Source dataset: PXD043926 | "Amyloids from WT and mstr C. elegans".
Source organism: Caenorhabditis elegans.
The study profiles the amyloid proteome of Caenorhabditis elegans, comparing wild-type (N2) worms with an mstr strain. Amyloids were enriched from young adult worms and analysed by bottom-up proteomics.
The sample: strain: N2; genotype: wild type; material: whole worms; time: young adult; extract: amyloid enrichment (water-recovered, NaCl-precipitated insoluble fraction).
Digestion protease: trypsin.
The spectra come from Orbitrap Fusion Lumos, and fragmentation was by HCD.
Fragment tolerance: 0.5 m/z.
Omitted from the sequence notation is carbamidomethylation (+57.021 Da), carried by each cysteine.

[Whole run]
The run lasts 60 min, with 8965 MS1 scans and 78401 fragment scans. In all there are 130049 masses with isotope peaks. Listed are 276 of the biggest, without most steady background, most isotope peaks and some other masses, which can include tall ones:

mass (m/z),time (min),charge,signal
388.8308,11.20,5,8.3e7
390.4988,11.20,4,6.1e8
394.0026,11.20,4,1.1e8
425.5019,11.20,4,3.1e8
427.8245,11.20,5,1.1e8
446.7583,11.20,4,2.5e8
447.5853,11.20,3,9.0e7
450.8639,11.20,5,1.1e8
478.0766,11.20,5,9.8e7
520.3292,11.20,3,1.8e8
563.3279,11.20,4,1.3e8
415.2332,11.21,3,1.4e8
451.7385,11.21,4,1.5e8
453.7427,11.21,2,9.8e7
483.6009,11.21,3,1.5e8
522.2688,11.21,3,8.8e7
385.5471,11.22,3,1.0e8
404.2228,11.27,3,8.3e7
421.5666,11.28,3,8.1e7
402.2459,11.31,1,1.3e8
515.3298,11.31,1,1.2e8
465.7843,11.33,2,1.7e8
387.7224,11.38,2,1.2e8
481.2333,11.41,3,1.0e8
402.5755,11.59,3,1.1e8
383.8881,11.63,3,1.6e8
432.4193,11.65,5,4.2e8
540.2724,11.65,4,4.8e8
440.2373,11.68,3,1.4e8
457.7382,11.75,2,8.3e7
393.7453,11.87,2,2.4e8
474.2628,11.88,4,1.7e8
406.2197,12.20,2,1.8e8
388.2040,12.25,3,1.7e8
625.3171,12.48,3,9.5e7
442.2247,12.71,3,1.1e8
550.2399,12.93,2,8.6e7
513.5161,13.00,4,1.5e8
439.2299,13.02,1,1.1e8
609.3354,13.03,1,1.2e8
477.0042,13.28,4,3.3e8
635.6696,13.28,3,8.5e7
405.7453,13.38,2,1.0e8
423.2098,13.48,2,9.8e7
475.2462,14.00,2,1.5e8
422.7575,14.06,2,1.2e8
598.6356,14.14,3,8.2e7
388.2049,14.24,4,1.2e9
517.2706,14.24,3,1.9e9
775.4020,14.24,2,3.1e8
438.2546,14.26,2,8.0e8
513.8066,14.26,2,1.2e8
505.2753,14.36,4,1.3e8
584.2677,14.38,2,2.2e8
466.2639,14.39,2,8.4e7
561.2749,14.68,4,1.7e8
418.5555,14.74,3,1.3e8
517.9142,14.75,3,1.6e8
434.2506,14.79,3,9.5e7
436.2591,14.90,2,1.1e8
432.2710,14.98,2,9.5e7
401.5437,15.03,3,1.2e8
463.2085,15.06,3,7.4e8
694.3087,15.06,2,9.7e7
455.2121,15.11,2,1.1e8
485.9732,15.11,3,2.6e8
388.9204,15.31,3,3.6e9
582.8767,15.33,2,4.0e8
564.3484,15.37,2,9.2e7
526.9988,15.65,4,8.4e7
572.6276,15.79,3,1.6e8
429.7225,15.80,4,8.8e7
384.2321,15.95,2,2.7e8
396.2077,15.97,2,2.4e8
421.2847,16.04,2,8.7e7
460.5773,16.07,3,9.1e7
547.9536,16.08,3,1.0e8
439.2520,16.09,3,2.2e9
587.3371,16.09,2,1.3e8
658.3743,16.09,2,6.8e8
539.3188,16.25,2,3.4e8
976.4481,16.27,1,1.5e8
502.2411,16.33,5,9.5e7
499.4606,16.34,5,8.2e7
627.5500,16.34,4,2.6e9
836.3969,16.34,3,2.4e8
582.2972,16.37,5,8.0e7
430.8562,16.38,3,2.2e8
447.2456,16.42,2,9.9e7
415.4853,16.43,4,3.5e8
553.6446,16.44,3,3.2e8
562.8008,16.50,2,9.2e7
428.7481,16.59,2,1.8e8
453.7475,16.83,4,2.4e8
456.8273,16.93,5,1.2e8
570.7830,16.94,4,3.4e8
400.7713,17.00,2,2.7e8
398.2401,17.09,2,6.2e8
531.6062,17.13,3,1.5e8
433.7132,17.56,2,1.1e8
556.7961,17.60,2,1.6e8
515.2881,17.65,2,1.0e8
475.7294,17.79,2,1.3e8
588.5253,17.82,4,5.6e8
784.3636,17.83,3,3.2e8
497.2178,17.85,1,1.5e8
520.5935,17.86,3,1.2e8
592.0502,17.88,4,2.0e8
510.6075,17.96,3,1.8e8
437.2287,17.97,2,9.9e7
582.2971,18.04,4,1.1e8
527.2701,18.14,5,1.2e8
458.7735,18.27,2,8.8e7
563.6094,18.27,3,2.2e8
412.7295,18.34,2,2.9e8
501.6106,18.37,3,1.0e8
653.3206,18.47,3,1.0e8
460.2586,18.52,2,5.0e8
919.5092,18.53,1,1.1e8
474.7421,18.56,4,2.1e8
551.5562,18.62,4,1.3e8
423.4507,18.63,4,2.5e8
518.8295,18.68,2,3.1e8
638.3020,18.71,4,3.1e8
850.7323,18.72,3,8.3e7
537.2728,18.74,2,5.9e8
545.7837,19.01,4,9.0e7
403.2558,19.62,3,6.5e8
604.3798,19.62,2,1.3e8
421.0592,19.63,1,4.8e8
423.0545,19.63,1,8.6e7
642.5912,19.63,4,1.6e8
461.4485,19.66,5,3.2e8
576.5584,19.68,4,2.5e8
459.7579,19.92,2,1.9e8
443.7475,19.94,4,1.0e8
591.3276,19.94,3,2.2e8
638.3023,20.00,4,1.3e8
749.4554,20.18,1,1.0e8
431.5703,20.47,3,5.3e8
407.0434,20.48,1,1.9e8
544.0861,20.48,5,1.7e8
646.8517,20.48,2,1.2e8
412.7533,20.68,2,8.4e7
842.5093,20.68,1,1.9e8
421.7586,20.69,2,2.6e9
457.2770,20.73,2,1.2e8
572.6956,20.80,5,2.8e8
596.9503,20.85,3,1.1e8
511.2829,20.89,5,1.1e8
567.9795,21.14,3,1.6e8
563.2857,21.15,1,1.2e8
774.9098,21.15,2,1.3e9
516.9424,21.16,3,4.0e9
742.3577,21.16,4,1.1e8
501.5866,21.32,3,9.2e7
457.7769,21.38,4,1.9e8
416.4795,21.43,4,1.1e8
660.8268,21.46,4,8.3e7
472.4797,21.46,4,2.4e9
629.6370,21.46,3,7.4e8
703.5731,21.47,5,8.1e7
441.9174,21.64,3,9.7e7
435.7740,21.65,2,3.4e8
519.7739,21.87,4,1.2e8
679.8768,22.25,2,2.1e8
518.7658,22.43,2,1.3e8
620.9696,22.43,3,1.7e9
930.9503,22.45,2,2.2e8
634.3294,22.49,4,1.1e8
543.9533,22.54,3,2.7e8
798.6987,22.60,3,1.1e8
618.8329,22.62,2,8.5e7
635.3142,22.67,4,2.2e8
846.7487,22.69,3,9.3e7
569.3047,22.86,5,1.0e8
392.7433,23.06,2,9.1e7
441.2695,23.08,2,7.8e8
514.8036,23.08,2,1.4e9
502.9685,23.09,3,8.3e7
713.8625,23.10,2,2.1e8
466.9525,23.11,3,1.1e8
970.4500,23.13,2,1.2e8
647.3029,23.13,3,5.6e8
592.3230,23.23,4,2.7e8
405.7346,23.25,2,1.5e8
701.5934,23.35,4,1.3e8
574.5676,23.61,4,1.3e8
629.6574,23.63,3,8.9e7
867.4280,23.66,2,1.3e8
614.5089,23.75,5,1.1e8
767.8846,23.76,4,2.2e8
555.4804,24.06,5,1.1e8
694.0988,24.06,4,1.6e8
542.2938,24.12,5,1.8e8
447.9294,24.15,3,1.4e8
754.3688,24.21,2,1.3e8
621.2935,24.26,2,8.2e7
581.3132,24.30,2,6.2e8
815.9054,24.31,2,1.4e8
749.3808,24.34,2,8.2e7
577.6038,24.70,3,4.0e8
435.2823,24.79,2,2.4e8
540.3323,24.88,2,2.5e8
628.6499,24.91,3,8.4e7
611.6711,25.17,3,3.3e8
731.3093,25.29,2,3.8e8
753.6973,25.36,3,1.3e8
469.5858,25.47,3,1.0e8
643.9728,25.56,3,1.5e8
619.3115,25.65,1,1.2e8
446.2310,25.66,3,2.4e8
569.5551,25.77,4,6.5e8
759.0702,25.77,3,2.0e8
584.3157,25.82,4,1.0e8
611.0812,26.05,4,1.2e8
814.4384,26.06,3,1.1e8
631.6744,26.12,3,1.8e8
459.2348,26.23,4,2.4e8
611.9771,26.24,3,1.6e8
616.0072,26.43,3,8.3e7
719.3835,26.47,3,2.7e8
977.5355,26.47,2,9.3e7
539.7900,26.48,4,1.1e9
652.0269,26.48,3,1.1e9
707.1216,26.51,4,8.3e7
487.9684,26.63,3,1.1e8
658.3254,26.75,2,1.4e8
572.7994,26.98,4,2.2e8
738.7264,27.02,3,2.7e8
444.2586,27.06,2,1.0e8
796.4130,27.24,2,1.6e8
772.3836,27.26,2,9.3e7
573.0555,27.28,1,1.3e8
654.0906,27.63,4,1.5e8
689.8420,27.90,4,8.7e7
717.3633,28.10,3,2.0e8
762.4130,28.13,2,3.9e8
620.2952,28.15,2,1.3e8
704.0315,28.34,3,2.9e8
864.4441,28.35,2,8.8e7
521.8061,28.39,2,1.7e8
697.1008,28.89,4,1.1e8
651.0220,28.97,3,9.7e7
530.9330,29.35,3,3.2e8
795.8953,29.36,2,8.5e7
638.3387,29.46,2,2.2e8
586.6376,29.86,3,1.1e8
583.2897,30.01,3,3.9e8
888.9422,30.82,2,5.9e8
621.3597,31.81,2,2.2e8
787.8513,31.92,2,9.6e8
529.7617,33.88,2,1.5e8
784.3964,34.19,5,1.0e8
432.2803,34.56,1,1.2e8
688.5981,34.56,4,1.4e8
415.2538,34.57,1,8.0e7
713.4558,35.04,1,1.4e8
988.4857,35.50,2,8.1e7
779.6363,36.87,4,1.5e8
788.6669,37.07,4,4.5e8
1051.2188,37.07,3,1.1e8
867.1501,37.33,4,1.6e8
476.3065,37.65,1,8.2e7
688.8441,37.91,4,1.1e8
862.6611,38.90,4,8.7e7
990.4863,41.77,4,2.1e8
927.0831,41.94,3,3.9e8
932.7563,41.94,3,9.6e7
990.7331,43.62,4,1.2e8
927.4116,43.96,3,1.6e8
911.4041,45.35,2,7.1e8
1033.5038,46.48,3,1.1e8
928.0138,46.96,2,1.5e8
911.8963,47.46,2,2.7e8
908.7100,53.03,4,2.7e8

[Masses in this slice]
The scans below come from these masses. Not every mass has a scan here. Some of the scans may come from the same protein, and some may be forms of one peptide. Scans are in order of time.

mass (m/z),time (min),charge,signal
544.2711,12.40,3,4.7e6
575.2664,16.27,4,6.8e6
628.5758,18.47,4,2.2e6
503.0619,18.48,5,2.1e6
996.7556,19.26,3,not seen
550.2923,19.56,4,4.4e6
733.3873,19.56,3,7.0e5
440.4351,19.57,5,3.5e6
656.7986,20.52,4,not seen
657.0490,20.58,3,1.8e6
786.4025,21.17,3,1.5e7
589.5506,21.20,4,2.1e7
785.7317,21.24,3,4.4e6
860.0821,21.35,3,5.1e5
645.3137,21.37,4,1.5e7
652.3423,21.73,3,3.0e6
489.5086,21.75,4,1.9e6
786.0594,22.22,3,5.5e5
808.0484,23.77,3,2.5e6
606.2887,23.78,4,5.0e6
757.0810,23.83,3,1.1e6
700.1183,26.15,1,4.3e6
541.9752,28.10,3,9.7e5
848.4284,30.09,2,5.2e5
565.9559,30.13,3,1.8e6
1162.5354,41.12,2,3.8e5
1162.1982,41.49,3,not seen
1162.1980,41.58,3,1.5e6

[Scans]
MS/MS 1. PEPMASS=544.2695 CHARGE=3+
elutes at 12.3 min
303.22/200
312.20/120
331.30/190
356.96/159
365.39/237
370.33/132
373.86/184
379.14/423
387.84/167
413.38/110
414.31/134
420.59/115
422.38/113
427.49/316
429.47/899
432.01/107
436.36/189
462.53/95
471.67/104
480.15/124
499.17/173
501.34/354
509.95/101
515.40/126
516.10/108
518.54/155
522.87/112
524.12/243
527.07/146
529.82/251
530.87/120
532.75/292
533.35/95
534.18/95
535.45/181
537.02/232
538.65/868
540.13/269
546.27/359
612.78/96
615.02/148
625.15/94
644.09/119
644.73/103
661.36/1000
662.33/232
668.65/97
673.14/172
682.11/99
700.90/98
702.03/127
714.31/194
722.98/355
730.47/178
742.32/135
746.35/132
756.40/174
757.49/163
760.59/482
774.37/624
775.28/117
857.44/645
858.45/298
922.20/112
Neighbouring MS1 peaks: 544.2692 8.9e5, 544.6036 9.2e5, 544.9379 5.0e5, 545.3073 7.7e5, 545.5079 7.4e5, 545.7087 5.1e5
Peak labels: 303.22 -> y(2)+, 387.84 -> b(6)++, 429.47 -> y(7)++, 436.36 -> b(7)++, 537.02 -> y(9)++, 538.65 -> p-H2O+++, 546.27 -> y(4)+, 661.36 -> y(5)+, 662.33 -> y(5)+ isotope, 722.98 -> y(12)++, 774.37 -> b(6)+, 775.28 -> b(6)+ isotope, 857.44 -> y(7)+, 858.45 -> y(7)+ isotope
ID: WSRENTPVDNEKR, high, 99%

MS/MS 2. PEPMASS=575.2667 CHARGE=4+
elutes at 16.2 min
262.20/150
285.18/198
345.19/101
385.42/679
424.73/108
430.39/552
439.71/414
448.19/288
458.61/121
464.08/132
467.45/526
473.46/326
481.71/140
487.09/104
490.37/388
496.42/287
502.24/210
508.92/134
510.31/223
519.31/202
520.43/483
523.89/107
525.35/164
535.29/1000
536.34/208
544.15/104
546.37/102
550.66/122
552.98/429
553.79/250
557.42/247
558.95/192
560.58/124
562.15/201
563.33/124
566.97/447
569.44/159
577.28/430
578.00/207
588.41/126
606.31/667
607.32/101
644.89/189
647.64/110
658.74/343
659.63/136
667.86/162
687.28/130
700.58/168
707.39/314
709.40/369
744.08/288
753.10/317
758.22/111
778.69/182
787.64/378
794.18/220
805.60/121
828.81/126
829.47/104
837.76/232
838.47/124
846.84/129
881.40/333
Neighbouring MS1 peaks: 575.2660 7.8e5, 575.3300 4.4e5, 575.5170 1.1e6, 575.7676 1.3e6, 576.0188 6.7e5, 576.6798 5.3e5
Peak labels: 262.20 -> y(2)+, 285.18 -> b(2)+, 385.42 -> b(9)+++, 439.71 -> b(10)+++, 448.19 -> y(3)+, 473.46 -> b(11)+++, 520.43 -> b(8)++, 535.29 -> y(4)+, 536.34 -> y(4)+ isotope, 577.28 -> b(9)++, 606.31 -> y(5)+, 607.32 -> y(5)+ isotope, 658.74 -> b(10)++, 707.39 -> y(6)+, 709.40 -> b(11)++, 753.10 -> b(12)++, 846.84 -> b(14)++, 881.40 -> y(8)+
ID: HFNSYRPHNYTSSTASWSR, high, 99%

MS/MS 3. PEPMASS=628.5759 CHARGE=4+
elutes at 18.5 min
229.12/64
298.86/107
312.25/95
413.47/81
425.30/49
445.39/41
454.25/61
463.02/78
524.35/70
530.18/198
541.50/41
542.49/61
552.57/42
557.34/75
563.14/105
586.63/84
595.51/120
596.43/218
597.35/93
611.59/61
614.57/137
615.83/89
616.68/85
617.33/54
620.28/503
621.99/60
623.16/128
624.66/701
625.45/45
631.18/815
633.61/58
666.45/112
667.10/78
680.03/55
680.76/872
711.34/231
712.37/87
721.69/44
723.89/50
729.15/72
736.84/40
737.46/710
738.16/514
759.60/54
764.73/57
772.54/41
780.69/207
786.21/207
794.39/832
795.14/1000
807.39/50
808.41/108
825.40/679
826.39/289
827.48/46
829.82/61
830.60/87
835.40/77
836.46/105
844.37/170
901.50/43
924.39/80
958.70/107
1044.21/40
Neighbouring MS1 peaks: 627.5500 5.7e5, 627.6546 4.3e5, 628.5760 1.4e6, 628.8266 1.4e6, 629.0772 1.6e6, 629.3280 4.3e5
Peak labels: 298.86 -> y(5)++, 312.25 -> y(2)+, 413.47 -> y(7)++, 425.30 -> y(3)+, 530.18 -> b(14)+++, 563.14 -> b(15)+++, 595.51 -> b(10)++, 596.43 -> y(5)+, 597.35 -> y(5)+ isotope, 631.18 -> b(11)++, 680.76 -> b(12)++, 711.34 -> y(6)+, 712.37 -> y(6)+ isotope, 737.46 -> b(13)++, 794.39 -> b(14)++, 807.39 -> y(7)-H2O+, 808.41 -> y(7)-NH3+, 825.40 -> y(7)+, 844.37 -> b(15)++, 924.39 -> y(8)+, 958.70 -> b(17)++
ID: RSYTPVREISAVNNVNDGNLHR, high, 99%

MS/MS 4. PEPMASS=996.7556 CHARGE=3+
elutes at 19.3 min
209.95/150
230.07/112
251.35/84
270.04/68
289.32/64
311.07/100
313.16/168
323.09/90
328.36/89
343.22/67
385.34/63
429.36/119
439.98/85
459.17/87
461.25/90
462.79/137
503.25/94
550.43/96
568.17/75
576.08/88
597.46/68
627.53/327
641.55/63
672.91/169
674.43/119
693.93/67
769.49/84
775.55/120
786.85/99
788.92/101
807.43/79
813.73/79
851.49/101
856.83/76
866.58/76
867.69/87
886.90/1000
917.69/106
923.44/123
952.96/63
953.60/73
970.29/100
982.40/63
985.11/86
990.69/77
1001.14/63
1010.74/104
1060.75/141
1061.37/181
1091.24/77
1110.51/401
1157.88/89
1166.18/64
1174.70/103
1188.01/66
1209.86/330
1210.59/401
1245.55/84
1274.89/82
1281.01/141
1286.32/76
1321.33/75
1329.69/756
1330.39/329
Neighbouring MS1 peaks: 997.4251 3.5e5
Peak labels: 289.32 -> y(3)+, 313.16 -> b(3)-H2O+, 503.25 -> y(5)+, 550.43 -> y(10)++, 641.55 -> b(7)+, 769.49 -> y(7)+ or b(8)+, 886.90 -> y(25)+++, 952.96 -> y(17)++, 970.29 -> y(9)+, 1010.74 -> y(18)++, 1061.37 -> y(19)++, 1110.51 -> y(20)++ or b(21)++, 1174.70 -> y(21)++, 1209.86 -> y(22)++, 1245.55 -> y(23)++, 1281.01 -> y(24)++, 1329.69 -> y(25)++
ID: TTQPAAAQVTDSDDEDDEESNEHTLGGR, high, 99%

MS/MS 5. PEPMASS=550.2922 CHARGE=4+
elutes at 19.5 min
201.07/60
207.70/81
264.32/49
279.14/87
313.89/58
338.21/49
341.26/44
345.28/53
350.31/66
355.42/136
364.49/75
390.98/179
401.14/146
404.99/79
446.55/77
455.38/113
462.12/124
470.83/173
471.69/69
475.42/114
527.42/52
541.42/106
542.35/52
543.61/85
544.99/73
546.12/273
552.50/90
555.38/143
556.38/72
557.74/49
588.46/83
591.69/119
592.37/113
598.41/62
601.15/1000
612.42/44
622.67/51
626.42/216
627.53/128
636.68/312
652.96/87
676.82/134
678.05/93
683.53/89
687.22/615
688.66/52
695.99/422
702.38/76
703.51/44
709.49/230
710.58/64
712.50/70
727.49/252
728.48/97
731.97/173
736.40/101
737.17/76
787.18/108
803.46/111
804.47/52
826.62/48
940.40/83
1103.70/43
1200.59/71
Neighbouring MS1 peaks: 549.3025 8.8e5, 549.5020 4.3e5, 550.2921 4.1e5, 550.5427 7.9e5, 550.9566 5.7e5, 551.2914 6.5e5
Peak labels: 313.89 -> b(6)++, 338.21 -> y(2)+, 345.28 -> b(3)+, 364.49 -> b(7)++, 401.14 -> y(9)+++, 455.38 -> b(9)-H2O++, 470.83 -> y(7)++, 475.42 -> y(3)+, 527.42 -> a(5)+, 546.12 -> p-H2O++++, 552.50 -> y(8)++, 555.38 -> b(5)+, 588.46 -> y(4)+, 598.41 -> a(6)+, 601.15 -> y(9)++, 626.42 -> b(6)+, 636.68 -> y(10)++, 687.22 -> y(11)++, 702.38 -> y(5)+, 703.51 -> y(5)+ isotope, 709.49 -> b(7)-H2O+, 710.58 -> b(7)-H2O+ isotope, 727.49 -> b(7)+, 728.48 -> b(7)+ isotope, 736.40 -> y(12)++, 787.18 -> y(13)++, 803.46 -> y(6)+, 804.47 -> y(6)+ isotope, 826.62 -> b(8)+, 940.40 -> y(7)+, 1103.70 -> y(8)+, 1200.59 -> y(9)+
ID: SRTPLATVTAPYHTNIHYR, high, 99%

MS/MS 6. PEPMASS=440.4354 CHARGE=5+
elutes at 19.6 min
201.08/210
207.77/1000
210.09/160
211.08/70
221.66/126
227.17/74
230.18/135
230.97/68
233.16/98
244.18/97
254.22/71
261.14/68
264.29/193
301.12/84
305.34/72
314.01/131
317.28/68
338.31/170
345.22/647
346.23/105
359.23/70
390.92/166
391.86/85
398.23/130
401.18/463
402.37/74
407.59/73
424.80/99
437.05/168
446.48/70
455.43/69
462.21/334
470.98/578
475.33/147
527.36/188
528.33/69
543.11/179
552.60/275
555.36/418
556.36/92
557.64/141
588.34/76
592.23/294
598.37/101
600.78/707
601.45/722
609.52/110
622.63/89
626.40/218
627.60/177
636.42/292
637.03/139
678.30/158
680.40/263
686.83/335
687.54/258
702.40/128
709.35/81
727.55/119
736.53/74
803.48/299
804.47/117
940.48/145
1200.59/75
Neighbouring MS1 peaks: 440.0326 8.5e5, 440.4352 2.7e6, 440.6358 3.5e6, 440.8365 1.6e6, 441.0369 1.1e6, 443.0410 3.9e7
The same neutral mass as scan 5, at another charge and at about the same time. Recurring here: that scan's y(7)++, y(8)++, y(9)+, y(9)++, y(9)+++, y(10)++, y(11)++ and y(12)++.
Peak labels: 221.66 -> b(4)++, 227.17 -> b(2)-NH3+, 244.18 -> b(2)+, 314.01 -> b(6)++, 317.28 -> a(3)+, 338.31 -> y(2)+, 345.22 -> b(3)+, 401.18 -> y(9)+++, 424.80 -> y(10)+++, 437.05 -> p-H2O^5, 455.43 -> b(9)-H2O++, 470.98 -> y(7)++, 475.33 -> y(3)+, 527.36 -> a(5)+, 552.60 -> y(8)++, 555.36 -> b(5)+, 556.36 -> b(5)+ isotope, 588.34 -> y(4)+, 598.37 -> a(6)+, 600.78 -> y(9)++, 626.40 -> b(6)+, 636.42 -> y(10)++, 686.83 -> y(11)++, 702.40 -> y(5)+, 709.35 -> b(7)-H2O+, 727.55 -> b(7)+ or y(12)-H2O++, 736.53 -> y(12)++, 803.48 -> y(6)+, 804.47 -> y(6)+ isotope, 940.48 -> y(7)+, 1200.59 -> y(9)+
ID: SRTPLATVTAPYHTNIHYR, high, 99%

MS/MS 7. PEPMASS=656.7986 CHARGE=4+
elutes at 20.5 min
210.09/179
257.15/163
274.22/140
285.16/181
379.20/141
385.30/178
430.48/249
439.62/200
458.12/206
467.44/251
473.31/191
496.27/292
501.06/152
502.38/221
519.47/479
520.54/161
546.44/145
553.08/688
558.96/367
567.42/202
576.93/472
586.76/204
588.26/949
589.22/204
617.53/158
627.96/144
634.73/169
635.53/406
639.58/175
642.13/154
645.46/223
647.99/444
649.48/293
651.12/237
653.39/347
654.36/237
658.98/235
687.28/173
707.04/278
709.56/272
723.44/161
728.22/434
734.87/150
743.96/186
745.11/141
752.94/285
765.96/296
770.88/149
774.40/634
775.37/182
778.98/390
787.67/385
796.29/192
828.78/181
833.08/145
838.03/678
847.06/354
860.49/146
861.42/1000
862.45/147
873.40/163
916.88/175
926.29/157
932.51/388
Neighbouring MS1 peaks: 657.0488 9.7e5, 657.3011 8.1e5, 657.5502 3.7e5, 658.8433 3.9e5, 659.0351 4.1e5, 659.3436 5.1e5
Compared with scan 2, this peptide measures about 326.13 Da heavier. The peaks in common include scan 2's b(2)+, b(10)++, b(11)++, b(12)++ and b(14)++. Shifted by that mass: that scan's y(2)+ to 588.26 (y(4)+ here), y(3)+ to 774.40 (y(5)+ here), y(4)+ to 861.42 (y(6)+ here), y(5)+ to 932.51 (y(7)+ here).
Peak labels: 257.15 -> a(2)+, 285.16 -> b(2)+, 588.26 -> y(4)+, 589.22 -> y(4)+ isotope, 658.98 -> b(10)++, 709.56 -> b(11)++, 752.94 -> b(12)++, 774.40 -> y(5)+, 775.37 -> y(5)+ isotope, 796.29 -> b(13)++, 838.03 -> b(14)-H2O++, 847.06 -> b(14)++, 861.42 -> y(6)+, 862.45 -> y(6)+ isotope, 932.51 -> y(7)+
ID: HFNSYRPHNYTSSTASWSRYY, high, 99%

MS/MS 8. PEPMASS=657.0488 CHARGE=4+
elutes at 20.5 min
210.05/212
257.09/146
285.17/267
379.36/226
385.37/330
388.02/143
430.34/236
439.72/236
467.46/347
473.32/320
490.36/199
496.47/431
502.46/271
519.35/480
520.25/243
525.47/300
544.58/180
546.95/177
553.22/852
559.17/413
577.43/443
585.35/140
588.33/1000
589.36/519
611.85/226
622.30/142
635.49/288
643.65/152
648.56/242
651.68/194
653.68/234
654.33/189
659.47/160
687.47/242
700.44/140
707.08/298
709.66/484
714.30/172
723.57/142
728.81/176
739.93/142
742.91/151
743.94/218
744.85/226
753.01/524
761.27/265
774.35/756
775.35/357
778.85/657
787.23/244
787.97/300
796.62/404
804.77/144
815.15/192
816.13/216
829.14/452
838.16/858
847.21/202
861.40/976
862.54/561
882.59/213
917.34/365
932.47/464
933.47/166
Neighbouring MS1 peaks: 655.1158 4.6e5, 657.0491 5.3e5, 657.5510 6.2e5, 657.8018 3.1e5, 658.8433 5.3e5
Peak labels: 257.09 -> a(2)+, 285.17 -> b(2)+, 473.32 -> b(11)+++, 502.46 -> b(12)+++, 577.43 -> b(9)++, 588.33 -> y(4)+, 589.36 -> y(4)+ isotope, 709.66 -> b(11)++, 742.91 -> y(18)+++, 753.01 -> b(12)++, 774.35 -> y(5)+, 775.35 -> y(5)+ isotope, 796.62 -> b(13)++, 847.21 -> b(14)++, 861.40 -> y(6)+, 862.54 -> y(6)+ isotope, 882.59 -> b(15)++, 932.47 -> y(7)+, 933.47 -> y(7)+ isotope
ID: HFNSYRPHNYTSSTASWSRYY at M+1, high, 98%

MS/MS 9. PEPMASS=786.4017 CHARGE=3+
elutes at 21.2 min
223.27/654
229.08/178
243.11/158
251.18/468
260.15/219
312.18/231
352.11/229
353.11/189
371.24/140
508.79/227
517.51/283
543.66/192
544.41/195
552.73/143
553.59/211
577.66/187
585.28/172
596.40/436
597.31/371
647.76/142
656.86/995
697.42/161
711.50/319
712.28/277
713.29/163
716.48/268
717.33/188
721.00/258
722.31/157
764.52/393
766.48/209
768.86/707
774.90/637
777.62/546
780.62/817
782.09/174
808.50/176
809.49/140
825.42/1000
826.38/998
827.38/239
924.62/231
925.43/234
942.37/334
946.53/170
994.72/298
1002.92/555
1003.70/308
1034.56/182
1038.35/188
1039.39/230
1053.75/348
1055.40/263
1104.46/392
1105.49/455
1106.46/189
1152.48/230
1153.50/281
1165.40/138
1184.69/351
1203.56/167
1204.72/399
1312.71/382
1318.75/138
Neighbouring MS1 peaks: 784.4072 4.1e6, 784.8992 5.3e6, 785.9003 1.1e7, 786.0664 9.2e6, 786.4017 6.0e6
Peak labels: 223.27 -> a(2)+, 251.18 -> b(2)+, 312.18 -> y(2)+, 352.11 -> b(3)+, 517.51 -> b(9)++, 552.73 -> b(10)++, 596.40 -> y(5)+, 711.50 -> y(6)+, 716.48 -> b(13)++, 808.50 -> y(7)-NH3+, 825.42 -> y(7)+, 924.62 -> y(8)+, 946.53 -> b(8)+, 1002.92 -> y(18)++, 1152.48 -> y(10)+, 1203.56 -> b(11)+
ID: SYTPVREISAVNNVNDGNLHR at M+2, fairly high, 85%; else SYTPVREISAVNNVNDGN(deam)LHR at M+1, very low, 5%
Either deamidation, or the instrument picked a heavier isotope.

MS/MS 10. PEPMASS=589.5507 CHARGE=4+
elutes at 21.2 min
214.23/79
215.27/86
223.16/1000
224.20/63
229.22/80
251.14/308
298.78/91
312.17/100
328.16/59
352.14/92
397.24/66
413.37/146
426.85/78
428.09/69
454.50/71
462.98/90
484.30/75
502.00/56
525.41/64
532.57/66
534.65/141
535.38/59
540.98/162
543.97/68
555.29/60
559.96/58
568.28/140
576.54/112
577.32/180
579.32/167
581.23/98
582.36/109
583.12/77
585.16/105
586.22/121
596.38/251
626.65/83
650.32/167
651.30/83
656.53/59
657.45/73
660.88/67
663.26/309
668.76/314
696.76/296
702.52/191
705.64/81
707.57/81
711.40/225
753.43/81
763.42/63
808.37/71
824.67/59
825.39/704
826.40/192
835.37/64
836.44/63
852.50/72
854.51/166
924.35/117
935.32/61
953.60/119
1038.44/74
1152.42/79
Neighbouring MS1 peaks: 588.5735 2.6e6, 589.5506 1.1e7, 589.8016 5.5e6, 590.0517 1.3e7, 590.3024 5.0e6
Compared with scan 3, the neutral mass is about 156.10 Da lighter. Shared peaks include scan 3's y(2)+, y(5)+, y(5)++, y(6)+, y(7)+, y(7)++ and y(8)+.
Peak labels: 223.16 -> a(2)+, 251.14 -> b(2)+, 298.78 -> y(5)++, 312.17 -> y(2)+, 352.14 -> b(3)+, 413.37 -> y(7)++, 462.98 -> y(8)++, 543.97 -> b(10)-H2O++, 579.32 -> y(5)-NH3+, 585.16 -> p-H2O++++, 596.38 -> y(5)+, 626.65 -> y(11)++, 650.32 -> b(12)-H2O++, 668.76 -> y(18)+++, 702.52 -> y(19)+++, 705.64 -> y(13)++, 707.57 -> b(13)-H2O++, 711.40 -> y(6)+, 808.37 -> y(7)-NH3+, 825.39 -> y(7)+, 924.35 -> y(8)+, 1038.44 -> y(9)+, 1152.42 -> y(10)+
ID: SYTPVREISAVNNVNDGNLHR, high, 99%

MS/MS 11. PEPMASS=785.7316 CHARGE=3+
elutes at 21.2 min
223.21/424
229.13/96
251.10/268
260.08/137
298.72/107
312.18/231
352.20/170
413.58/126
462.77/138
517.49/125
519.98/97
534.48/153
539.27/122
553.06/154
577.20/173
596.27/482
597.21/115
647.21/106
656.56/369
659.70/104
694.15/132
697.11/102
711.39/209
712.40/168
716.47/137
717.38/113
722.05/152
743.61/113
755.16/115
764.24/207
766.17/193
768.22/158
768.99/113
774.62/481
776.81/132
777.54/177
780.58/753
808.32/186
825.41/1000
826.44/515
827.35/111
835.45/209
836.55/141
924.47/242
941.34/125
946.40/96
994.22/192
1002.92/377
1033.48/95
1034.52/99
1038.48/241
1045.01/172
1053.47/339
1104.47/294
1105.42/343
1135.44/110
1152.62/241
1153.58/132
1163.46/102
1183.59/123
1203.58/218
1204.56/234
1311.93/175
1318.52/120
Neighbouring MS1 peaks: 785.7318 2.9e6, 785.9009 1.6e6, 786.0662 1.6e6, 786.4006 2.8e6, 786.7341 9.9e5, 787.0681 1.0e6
The same neutral mass as scan 10, in a different charge state and at about the same time. Recurring here: that scan's y(5)+, y(5)++, y(6)+, y(7)+, y(8)+, y(8)++, y(9)+ and y(10)+.
Peak labels: 223.21 -> a(2)+, 251.10 -> b(2)+, 298.72 -> y(5)++, 312.18 -> y(2)+, 352.20 -> b(3)+, 462.77 -> y(8)++, 517.49 -> b(9)++, 519.98 -> y(9)++, 539.27 -> y(4)+, 553.06 -> b(10)++, 596.27 -> y(5)+, 597.21 -> y(5)+ isotope, 711.39 -> y(6)+, 716.47 -> b(13)++, 766.17 -> b(14)++, 808.32 -> y(7)-NH3+, 825.41 -> y(7)+, 924.47 -> y(8)+, 946.40 -> b(8)+, 1002.92 -> y(18)++, 1033.48 -> b(9)+, 1038.48 -> y(9)+, 1053.47 -> y(19)++, 1152.62 -> y(10)+, 1153.58 -> y(10)+ isotope, 1203.58 -> b(11)+
ID: SYTPVREISAVNNVNDGNLHR, high, 99%

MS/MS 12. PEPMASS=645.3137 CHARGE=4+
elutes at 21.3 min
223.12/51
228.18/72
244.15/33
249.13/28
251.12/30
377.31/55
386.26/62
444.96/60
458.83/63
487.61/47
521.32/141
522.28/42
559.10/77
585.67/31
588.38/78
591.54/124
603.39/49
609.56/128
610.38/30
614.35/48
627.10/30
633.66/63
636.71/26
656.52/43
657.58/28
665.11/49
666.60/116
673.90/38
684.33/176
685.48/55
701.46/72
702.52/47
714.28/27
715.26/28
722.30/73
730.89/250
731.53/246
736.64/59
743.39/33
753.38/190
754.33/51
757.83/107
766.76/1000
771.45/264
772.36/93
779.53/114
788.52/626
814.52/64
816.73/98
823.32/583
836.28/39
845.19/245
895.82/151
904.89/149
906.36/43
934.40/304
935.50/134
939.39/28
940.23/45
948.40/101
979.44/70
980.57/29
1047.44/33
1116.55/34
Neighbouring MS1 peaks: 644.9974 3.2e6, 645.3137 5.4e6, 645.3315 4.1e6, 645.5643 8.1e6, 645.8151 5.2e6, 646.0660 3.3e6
Peak labels: 377.31 -> b(3)+, 386.26 -> b(7)++, 521.32 -> b(5)+, 522.28 -> b(5)+ isotope, 588.38 -> y(5)+, 609.56 -> y(10)++, 673.90 -> y(11)++, 684.33 -> b(6)+, 685.48 -> b(6)+ isotope, 701.46 -> y(6)+, 730.89 -> y(12)++, 743.39 -> a(7)+, 753.38 -> b(7)-H2O+, 766.76 -> y(13)++, 771.45 -> b(7)+, 772.36 -> b(7)+ isotope, 823.32 -> y(14)++, 904.89 -> y(15)++, 934.40 -> b(8)+, 935.50 -> b(8)+ isotope, 948.40 -> y(16)++, 1047.44 -> b(9)+, 1116.55 -> y(9)+
ID: RGYSGYSYLANETHYDITSRPK, high, 99%

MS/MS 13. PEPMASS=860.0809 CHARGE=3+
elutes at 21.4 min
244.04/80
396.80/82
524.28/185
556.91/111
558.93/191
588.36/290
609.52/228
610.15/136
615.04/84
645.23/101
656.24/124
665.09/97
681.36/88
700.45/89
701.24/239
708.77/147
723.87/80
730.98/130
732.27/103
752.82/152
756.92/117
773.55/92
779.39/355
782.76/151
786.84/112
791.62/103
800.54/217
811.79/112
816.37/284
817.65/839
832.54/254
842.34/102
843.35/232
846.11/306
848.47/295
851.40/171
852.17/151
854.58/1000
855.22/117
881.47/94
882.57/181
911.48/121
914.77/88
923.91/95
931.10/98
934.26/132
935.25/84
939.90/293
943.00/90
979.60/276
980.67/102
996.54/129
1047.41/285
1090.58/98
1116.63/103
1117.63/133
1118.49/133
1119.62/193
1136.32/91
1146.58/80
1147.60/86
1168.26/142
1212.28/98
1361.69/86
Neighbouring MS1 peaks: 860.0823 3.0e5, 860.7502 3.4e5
The same neutral mass as scan 12, in a different charge state and at about the same time. The peaks in common include that scan's b(8)+, b(9)+, y(5)+, y(6)+, y(9)+, y(10)++ and y(12)++.
Peak labels: 524.28 -> b(9)++, 558.93 -> y(9)++, 588.36 -> y(5)+, 609.52 -> y(10)++, 681.36 -> b(12)++, 701.24 -> y(6)+, 730.98 -> y(12)++, 732.27 -> b(13)++, 779.39 -> b(20)+++, 800.54 -> b(14)++, 816.37 -> y(7)+, 934.26 -> b(8)+, 935.25 -> b(8)+ isotope, 979.60 -> y(8)+, 980.67 -> y(8)+ isotope, 1047.41 -> b(9)+, 1116.63 -> y(9)+, 1168.26 -> b(20)++, 1361.69 -> b(12)+
ID: RGYSGYSYLANETHYDITSRPK, fairly high, 90%

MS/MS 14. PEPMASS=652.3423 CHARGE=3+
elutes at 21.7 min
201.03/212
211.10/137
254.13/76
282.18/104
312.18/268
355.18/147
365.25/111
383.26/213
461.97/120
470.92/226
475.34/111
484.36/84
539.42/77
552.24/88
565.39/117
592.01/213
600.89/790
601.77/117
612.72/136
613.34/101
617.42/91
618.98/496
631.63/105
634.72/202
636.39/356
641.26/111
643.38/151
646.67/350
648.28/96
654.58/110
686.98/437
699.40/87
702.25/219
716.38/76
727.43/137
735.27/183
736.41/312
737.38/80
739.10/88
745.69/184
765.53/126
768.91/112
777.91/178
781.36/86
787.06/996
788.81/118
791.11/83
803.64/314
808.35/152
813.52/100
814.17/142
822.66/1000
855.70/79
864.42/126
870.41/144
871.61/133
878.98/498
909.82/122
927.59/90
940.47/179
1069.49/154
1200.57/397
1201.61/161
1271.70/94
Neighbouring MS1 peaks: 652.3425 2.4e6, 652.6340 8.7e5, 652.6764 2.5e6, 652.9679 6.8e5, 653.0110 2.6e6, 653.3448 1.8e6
Against scan 5, the neutral mass is about 243.13 Da lighter. The peaks in common include scan 5's y(7)++, y(8)++, y(9)+, y(9)++, y(10)++, y(11)++, y(12)++ and y(13)++. Moved by the same mass: that scan's b(5)+ to 312.18 (b(3)+ here), b(6)+ to 383.26 (b(4)+ here), b(7)+ to 484.36 (b(5)+ here).
Peak labels: 312.18 -> b(3)+, 355.18 -> a(4)+, 365.25 -> b(4)-H2O+, 383.26 -> b(4)+, 470.92 -> y(7)++, 475.34 -> y(3)+, 484.36 -> b(5)+, 552.24 -> y(8)++, 565.39 -> b(6)-H2O+, 600.89 -> y(9)++, 618.98 -> y(16)+++, 636.39 -> y(10)++, 646.67 -> p-H2O+++, 686.98 -> y(11)++, 702.25 -> y(5)+, 727.43 -> y(12)-H2O++ or a(8)+, 736.41 -> y(12)++, 777.91 -> y(13)-H2O++, 787.06 -> y(13)++, 813.52 -> y(14)-H2O++, 822.66 -> y(14)++, 878.98 -> y(15)++, 927.59 -> y(16)++, 940.47 -> y(7)+, 1200.57 -> y(9)+, 1201.61 -> y(9)+ isotope, 1271.70 -> y(10)+
ID: TPLATVTAPYHTNIHYR, high, 99%

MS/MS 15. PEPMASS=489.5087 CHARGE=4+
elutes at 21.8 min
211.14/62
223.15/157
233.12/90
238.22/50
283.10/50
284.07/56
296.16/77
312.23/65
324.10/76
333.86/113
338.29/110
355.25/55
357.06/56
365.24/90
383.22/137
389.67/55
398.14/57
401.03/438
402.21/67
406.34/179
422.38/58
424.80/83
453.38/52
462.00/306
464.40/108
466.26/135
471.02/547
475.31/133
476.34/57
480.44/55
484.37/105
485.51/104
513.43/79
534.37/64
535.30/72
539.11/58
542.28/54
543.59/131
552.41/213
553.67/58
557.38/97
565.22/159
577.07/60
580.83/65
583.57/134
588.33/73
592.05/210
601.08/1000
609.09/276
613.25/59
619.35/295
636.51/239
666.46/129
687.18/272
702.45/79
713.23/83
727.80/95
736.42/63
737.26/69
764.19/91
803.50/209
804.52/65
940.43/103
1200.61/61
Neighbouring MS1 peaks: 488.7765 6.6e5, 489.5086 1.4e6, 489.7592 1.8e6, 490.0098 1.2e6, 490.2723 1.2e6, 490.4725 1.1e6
Same neutral mass as scan 14, in a different charge state and at about the same time. Shared peaks include that scan's y(7)+, y(7)++, y(8)++, y(9)+, y(9)++, y(10)++, y(11)++ and y(12)++.
Peak labels: 238.22 -> y(3)++, 312.23 -> b(3)+, 338.29 -> y(2)+, 365.24 -> b(4)-H2O+, 383.22 -> b(4)+, 401.03 -> y(9)+++, 424.80 -> y(10)+++, 466.26 -> b(5)-H2O+, 471.02 -> y(7)++, 475.31 -> y(3)+, 476.34 -> y(3)+ isotope, 484.37 -> b(5)+, 543.59 -> y(8)-H2O++, 552.41 -> y(8)++, 577.07 -> b(11)++, 583.57 -> b(6)+, 588.33 -> y(4)+, 592.05 -> y(9)-H2O++, 601.08 -> y(9)++, 636.51 -> y(10)++, 666.46 -> b(7)-H2O+, 687.18 -> y(11)++, 702.45 -> y(5)+, 736.42 -> y(12)++, 803.50 -> y(6)+, 804.52 -> y(6)+ isotope, 940.43 -> y(7)+, 1200.61 -> y(9)+
ID: TPLATVTAPYHTNIHYR, high, 99%

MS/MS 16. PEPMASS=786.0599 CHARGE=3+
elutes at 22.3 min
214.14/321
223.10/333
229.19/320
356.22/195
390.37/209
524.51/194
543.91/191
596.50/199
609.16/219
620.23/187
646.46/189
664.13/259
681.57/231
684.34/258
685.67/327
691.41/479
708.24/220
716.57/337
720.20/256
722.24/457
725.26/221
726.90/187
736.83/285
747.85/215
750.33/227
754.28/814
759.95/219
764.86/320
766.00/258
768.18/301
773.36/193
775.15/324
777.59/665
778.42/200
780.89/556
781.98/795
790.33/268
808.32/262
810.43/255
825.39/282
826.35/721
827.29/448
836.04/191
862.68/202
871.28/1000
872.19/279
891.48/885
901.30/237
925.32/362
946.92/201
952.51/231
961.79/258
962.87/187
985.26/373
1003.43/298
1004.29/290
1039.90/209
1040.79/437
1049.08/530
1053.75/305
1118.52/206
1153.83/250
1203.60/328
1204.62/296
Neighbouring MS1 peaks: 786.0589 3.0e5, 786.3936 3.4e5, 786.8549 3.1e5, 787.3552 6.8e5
Against scan 11, the neutral mass is about 0.98 Da heavier. Recurring here: scan 11's b(11)+, b(13)++, y(5)+ and y(19)++.
Peak labels: 223.10 -> a(2)+, 356.22 -> y(6)++, 543.91 -> b(10)-H2O++, 596.50 -> y(5)+, 716.57 -> b(13)++, 808.32 -> y(7)-H2O+, 826.35 -> y(7)+, 827.29 -> y(7)+ isotope, 925.32 -> y(8)+, 1003.43 -> y(18)++, 1053.75 -> y(19)++, 1203.60 -> b(11)+, 1204.62 -> b(11)+ isotope
ID: SYTPVREISAVNNVN(deam)DGNLHR, medium, 75%; else SYTPVREISAVNNVNDGN(deam)LHR, very low, 10%
These differ only in where the modification sits.

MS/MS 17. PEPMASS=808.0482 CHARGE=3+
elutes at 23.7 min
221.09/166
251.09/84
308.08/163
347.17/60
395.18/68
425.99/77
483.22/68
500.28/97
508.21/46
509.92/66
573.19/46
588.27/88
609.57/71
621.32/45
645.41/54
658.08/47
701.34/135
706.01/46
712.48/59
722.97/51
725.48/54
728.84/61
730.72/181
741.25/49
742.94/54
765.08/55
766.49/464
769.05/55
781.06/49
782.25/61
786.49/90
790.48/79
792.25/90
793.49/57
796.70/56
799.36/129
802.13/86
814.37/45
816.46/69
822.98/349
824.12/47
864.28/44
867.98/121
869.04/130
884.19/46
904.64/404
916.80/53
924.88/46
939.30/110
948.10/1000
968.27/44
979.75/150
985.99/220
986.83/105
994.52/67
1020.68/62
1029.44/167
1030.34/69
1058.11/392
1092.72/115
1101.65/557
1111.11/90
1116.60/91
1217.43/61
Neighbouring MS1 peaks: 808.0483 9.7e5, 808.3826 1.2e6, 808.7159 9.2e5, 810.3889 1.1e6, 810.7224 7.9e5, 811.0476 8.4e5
Relative to scan 13, this peptide measures about 156.10 Da lighter. Shared peaks include scan 13's y(5)+, y(6)+, y(7)+, y(9)+ and y(12)++.
Peak labels: 221.09 -> b(2)+, 308.08 -> b(3)+, 347.17 -> b(4)-H2O+, 500.28 -> a(5)+, 588.27 -> y(5)+, 701.34 -> y(6)+, 730.72 -> y(12)++, 766.49 -> y(13)++, 799.36 -> y(7)-NH3+, 802.13 -> p-H2O+++, 816.46 -> y(7)+, 822.98 -> y(14)++, 904.64 -> y(15)++, 948.10 -> y(16)++, 1029.44 -> y(17)++, 1058.11 -> y(18)++, 1092.72 -> y(19)-H2O++, 1101.65 -> y(19)++, 1116.60 -> y(9)+
ID: GYSGYSYLANETHYDITSRPK, high, 99%

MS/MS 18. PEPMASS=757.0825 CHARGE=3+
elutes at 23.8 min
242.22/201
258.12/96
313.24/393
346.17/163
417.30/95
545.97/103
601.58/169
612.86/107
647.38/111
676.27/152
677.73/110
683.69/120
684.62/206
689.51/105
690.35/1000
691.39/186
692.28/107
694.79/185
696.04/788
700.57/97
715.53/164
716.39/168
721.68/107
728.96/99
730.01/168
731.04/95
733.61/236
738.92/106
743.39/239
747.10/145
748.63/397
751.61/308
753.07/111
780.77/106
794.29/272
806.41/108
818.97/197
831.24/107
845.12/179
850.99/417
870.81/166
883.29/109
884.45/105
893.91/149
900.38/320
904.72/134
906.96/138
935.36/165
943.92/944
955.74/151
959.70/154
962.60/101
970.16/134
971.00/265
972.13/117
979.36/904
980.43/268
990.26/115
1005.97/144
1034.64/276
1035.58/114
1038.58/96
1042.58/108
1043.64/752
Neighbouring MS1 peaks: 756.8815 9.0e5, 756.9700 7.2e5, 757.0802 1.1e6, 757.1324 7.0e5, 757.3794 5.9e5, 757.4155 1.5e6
Peak labels: 258.12 -> y(2)-NH3+, 313.24 -> b(3)+, 346.17 -> y(3)+, 417.30 -> y(4)+, 601.58 -> y(12)++ or y(6)+, 696.04 -> y(20)+++, 715.53 -> y(7)+, 730.01 -> y(14)++, 900.38 -> y(17)++, 943.92 -> y(18)++, 962.60 -> b(19)++, 979.36 -> y(19)++
ID: ALQASVLKAWGGKDENIAAAQK, high, 99%

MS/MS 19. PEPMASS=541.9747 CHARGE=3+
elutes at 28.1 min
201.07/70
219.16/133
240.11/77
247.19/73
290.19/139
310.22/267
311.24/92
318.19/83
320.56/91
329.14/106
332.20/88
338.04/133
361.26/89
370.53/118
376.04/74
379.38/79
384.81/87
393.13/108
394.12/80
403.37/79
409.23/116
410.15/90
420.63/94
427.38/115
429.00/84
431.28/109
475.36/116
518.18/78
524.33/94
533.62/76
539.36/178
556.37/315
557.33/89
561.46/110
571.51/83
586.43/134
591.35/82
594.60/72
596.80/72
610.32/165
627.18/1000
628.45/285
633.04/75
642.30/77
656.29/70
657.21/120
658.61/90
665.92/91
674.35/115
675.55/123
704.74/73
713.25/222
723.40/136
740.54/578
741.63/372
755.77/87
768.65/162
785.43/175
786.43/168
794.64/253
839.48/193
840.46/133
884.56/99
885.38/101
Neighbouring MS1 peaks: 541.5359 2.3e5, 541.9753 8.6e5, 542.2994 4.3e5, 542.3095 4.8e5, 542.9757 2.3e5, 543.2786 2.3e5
Peak labels: 310.22 -> y(2)+, 329.14 -> b(6)++, 393.13 -> b(7)++, 409.23 -> y(3)+, 556.37 -> y(4)+, 557.33 -> y(4)+ isotope, 610.32 -> y(5)-NH3+, 627.18 -> y(5)+, 713.25 -> y(12)++, 723.40 -> y(6)-NH3+, 740.54 -> y(6)+, 785.43 -> b(7)+, 839.48 -> y(7)+, 840.46 -> y(7)+ isotope, 884.56 -> b(8)+
ID: AQKVTEQVLAFVYK, high, 99%

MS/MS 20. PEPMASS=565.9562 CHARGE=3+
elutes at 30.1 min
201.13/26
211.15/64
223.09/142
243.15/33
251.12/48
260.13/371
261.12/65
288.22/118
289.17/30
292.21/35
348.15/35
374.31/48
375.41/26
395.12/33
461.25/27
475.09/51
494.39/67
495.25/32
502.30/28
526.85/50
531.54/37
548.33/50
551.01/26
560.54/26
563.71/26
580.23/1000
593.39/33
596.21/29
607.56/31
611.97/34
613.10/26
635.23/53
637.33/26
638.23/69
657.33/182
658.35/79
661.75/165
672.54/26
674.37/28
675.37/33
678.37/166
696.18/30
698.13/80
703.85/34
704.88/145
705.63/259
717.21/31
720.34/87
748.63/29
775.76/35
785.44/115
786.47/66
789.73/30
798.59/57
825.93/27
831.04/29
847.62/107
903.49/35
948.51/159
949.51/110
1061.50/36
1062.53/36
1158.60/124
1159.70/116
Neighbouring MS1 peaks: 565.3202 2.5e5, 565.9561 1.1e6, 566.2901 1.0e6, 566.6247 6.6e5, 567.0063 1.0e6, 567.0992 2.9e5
Peak labels: 260.13 -> a(2)+, 288.22 -> b(2)+, 395.12 -> y(3)+, 494.39 -> y(4)+, 580.23 -> y(9)++, 635.23 -> b(5)+, 657.33 -> y(5)+, 658.35 -> y(5)+ isotope, 661.75 -> y(10)++, 704.88 -> y(11)++, 720.34 -> a(6)+, 785.44 -> y(6)+, 786.47 -> y(6)+ isotope, 948.51 -> y(7)+, 949.51 -> y(7)+ isotope, 1061.50 -> y(8)+, 1158.60 -> y(9)+
ID: TWSYPIYKYVYGR, high, 99%

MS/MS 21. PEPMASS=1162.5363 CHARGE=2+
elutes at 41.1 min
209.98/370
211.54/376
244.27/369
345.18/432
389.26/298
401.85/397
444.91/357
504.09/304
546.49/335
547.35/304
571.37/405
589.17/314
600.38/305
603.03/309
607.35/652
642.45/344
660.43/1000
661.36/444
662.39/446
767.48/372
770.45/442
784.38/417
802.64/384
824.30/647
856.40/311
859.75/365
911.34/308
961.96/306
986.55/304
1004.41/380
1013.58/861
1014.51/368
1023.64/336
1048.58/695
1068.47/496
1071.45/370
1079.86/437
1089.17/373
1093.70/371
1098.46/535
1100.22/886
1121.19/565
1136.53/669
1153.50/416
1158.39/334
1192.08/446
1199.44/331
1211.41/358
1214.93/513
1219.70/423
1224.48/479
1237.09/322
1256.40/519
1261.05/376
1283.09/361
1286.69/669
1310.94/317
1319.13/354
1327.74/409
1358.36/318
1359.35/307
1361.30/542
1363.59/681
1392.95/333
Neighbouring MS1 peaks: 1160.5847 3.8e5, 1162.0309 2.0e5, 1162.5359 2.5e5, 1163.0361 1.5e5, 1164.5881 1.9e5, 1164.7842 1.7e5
Peak labels: 345.18 -> y(3)+, 546.49 -> y(5)+, 600.38 -> y(10)++, 607.35 -> b(6)+, 660.43 -> b(7)-H2O+, 661.36 -> b(7)-H2O+ isotope, 1013.58 -> y(9)+, 1014.51 -> y(9)+ isotope, 1153.50 -> p-H2O++, 1199.44 -> y(10)+
ID: YLGTTAAPWYWSCYGNSGLR at M+1, medium, 70%

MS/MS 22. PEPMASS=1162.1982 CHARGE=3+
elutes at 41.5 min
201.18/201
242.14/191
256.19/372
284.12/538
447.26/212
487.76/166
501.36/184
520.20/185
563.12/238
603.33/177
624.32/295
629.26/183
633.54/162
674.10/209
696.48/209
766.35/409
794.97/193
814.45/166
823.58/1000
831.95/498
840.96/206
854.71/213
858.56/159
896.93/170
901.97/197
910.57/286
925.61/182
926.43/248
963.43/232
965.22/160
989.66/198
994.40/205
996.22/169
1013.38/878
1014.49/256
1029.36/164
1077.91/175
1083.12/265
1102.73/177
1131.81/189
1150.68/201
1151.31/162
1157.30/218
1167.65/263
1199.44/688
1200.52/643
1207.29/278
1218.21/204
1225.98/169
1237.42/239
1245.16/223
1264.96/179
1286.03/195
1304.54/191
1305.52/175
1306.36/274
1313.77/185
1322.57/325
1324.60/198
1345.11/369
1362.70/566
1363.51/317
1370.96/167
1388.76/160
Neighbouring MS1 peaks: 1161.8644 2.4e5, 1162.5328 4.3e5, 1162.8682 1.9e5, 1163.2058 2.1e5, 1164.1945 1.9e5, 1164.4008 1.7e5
Peak labels: 201.18 -> b(2)+, 520.20 -> b(5)-H2O+, 603.33 -> y(6)+, 766.35 -> y(7)+, 823.58 -> y(13)++, 926.43 -> y(8)+, 1013.38 -> y(9)+, 1014.49 -> y(9)+ isotope, 1199.44 -> y(10)+, 1200.52 -> y(10)+ isotope, 1225.98 -> y(21)++, 1324.60 -> b(11)+, 1362.70 -> y(11)+, 1363.51 -> y(11)+ isotope
ID: SLSSYMYSNKYLGTTAAPWYWSCYGNSGLR at M+1, fairly high, 90%

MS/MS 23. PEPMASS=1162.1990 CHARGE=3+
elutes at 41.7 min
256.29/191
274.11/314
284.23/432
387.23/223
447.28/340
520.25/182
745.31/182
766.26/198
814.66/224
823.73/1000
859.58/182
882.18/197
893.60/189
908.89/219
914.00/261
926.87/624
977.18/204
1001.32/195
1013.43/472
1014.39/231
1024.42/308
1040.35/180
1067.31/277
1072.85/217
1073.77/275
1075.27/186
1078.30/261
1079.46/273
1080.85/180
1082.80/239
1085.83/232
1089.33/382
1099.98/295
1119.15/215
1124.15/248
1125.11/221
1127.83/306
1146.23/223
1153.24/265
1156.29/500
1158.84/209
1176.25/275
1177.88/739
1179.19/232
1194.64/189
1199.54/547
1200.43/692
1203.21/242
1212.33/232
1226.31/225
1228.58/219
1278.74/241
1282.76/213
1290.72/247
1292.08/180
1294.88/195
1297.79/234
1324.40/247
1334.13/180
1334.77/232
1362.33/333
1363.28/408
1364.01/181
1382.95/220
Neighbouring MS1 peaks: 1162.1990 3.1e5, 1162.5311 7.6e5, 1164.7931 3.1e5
Peak labels: 520.25 -> b(5)-H2O+, 766.26 -> y(7)+, 823.73 -> y(13)++, 1013.43 -> y(9)+, 1014.39 -> y(9)+ isotope, 1024.42 -> y(18)++, 1080.85 -> y(19)++, 1156.29 -> p-H2O+++, 1199.54 -> y(10)+, 1226.31 -> y(21)++, 1324.40 -> b(11)+, 1362.33 -> y(11)+
ID: SLSSYMYSNKYLGTTAAPWYWSCYGNSGLR at M+1, fairly high, 90%

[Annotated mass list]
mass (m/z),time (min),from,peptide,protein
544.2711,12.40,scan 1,WSRENTPVDNEKR,Uncharacterized protein (C9IY21)
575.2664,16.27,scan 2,HFNSYRPHNYTSSTASWSR,Uncharacterized protein (C9IY21)
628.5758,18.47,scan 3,RSYTPVREISAVNNVNDGNLHR,Uncharacterized protein (C9IY21)
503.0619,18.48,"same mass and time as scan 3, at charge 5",RSYTPVREISAVNNVNDGNLHR,Uncharacterized protein (C9IY21)
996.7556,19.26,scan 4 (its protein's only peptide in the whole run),TTQPAAAQVTDSDDEDDEESNEHTLGGR,Aspartyl/asparaginy/proline hydroxylase domain-containing protein (A8WHT8) (rests on one peptide)
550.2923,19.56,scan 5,SRTPLATVTAPYHTNIHYR,Uncharacterized protein (C9IY21)
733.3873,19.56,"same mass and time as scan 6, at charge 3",SRTPLATVTAPYHTNIHYR,Uncharacterized protein (C9IY21)
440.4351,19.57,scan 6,SRTPLATVTAPYHTNIHYR,Uncharacterized protein (C9IY21)
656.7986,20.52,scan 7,HFNSYRPHNYTSSTASWSRYY,Uncharacterized protein (C9IY21)
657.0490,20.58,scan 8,HFNSYRPHNYTSSTASWSRYY at M+1,Uncharacterized protein (C9IY21)
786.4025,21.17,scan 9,SYTPVREISAVNNVNDGNLHR at M+2,Uncharacterized protein (C9IY21)
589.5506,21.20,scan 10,SYTPVREISAVNNVNDGNLHR,Uncharacterized protein (C9IY21)
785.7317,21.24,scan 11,SYTPVREISAVNNVNDGNLHR,Uncharacterized protein (C9IY21)
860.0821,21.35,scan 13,RGYSGYSYLANETHYDITSRPK,Uncharacterized protein (C9IY21)
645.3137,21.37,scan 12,RGYSGYSYLANETHYDITSRPK,Uncharacterized protein (C9IY21)
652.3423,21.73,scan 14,TPLATVTAPYHTNIHYR,Uncharacterized protein (C9IY21)
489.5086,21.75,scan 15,TPLATVTAPYHTNIHYR,Uncharacterized protein (C9IY21)
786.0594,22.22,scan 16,SYTPVREISAVNNVN(deam)DGNLHR (site uncertain),Uncharacterized protein (C9IY21)
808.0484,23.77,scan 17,GYSGYSYLANETHYDITSRPK,Uncharacterized protein (C9IY21)
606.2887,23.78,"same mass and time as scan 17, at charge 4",GYSGYSYLANETHYDITSRPK,Uncharacterized protein (C9IY21)
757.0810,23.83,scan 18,ALQASVLKAWGGKDENIAAAQK,aldo-2
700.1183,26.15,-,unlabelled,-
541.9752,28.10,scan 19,AQKVTEQVLAFVYK,aldo-2
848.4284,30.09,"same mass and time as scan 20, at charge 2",TWSYPIYKYVYGR,Uncharacterized protein (C9IY21)
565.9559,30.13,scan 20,TWSYPIYKYVYGR,Uncharacterized protein (C9IY21)
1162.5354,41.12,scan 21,YLGTTAAPWYWSCYGNSGLR at M+1 (uncertain),"Uncharacterized protein (C9IY21), if the peptide is right"
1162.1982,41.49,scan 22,SLSSYMYSNKYLGTTAAPWYWSCYGNSGLR at M+1,Uncharacterized protein (C9IY21)
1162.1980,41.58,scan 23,SLSSYMYSNKYLGTTAAPWYWSCYGNSGLR at M+1,Uncharacterized protein (C9IY21)

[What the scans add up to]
- Scans 1, 2, 3, 5, 6, 7, 8, 9, 10, 11, 12, 13, 14, 15, 16, 17, 20, 22 and 23: 11 peptides of Uncharacterized protein (CELE_ZK1058.9, C9IY21). These scans cover residues 117-129, 136-176, 192-204 and 240-312 of its 312 residues. Scan 21 may belong here too.
- Scans 18 and 19: 2 peptides of Fructose-bisphosphate aldolase 2 (aldo-2, P46563). These scans cover residues 205-218 and 308-329 of its 366 residues.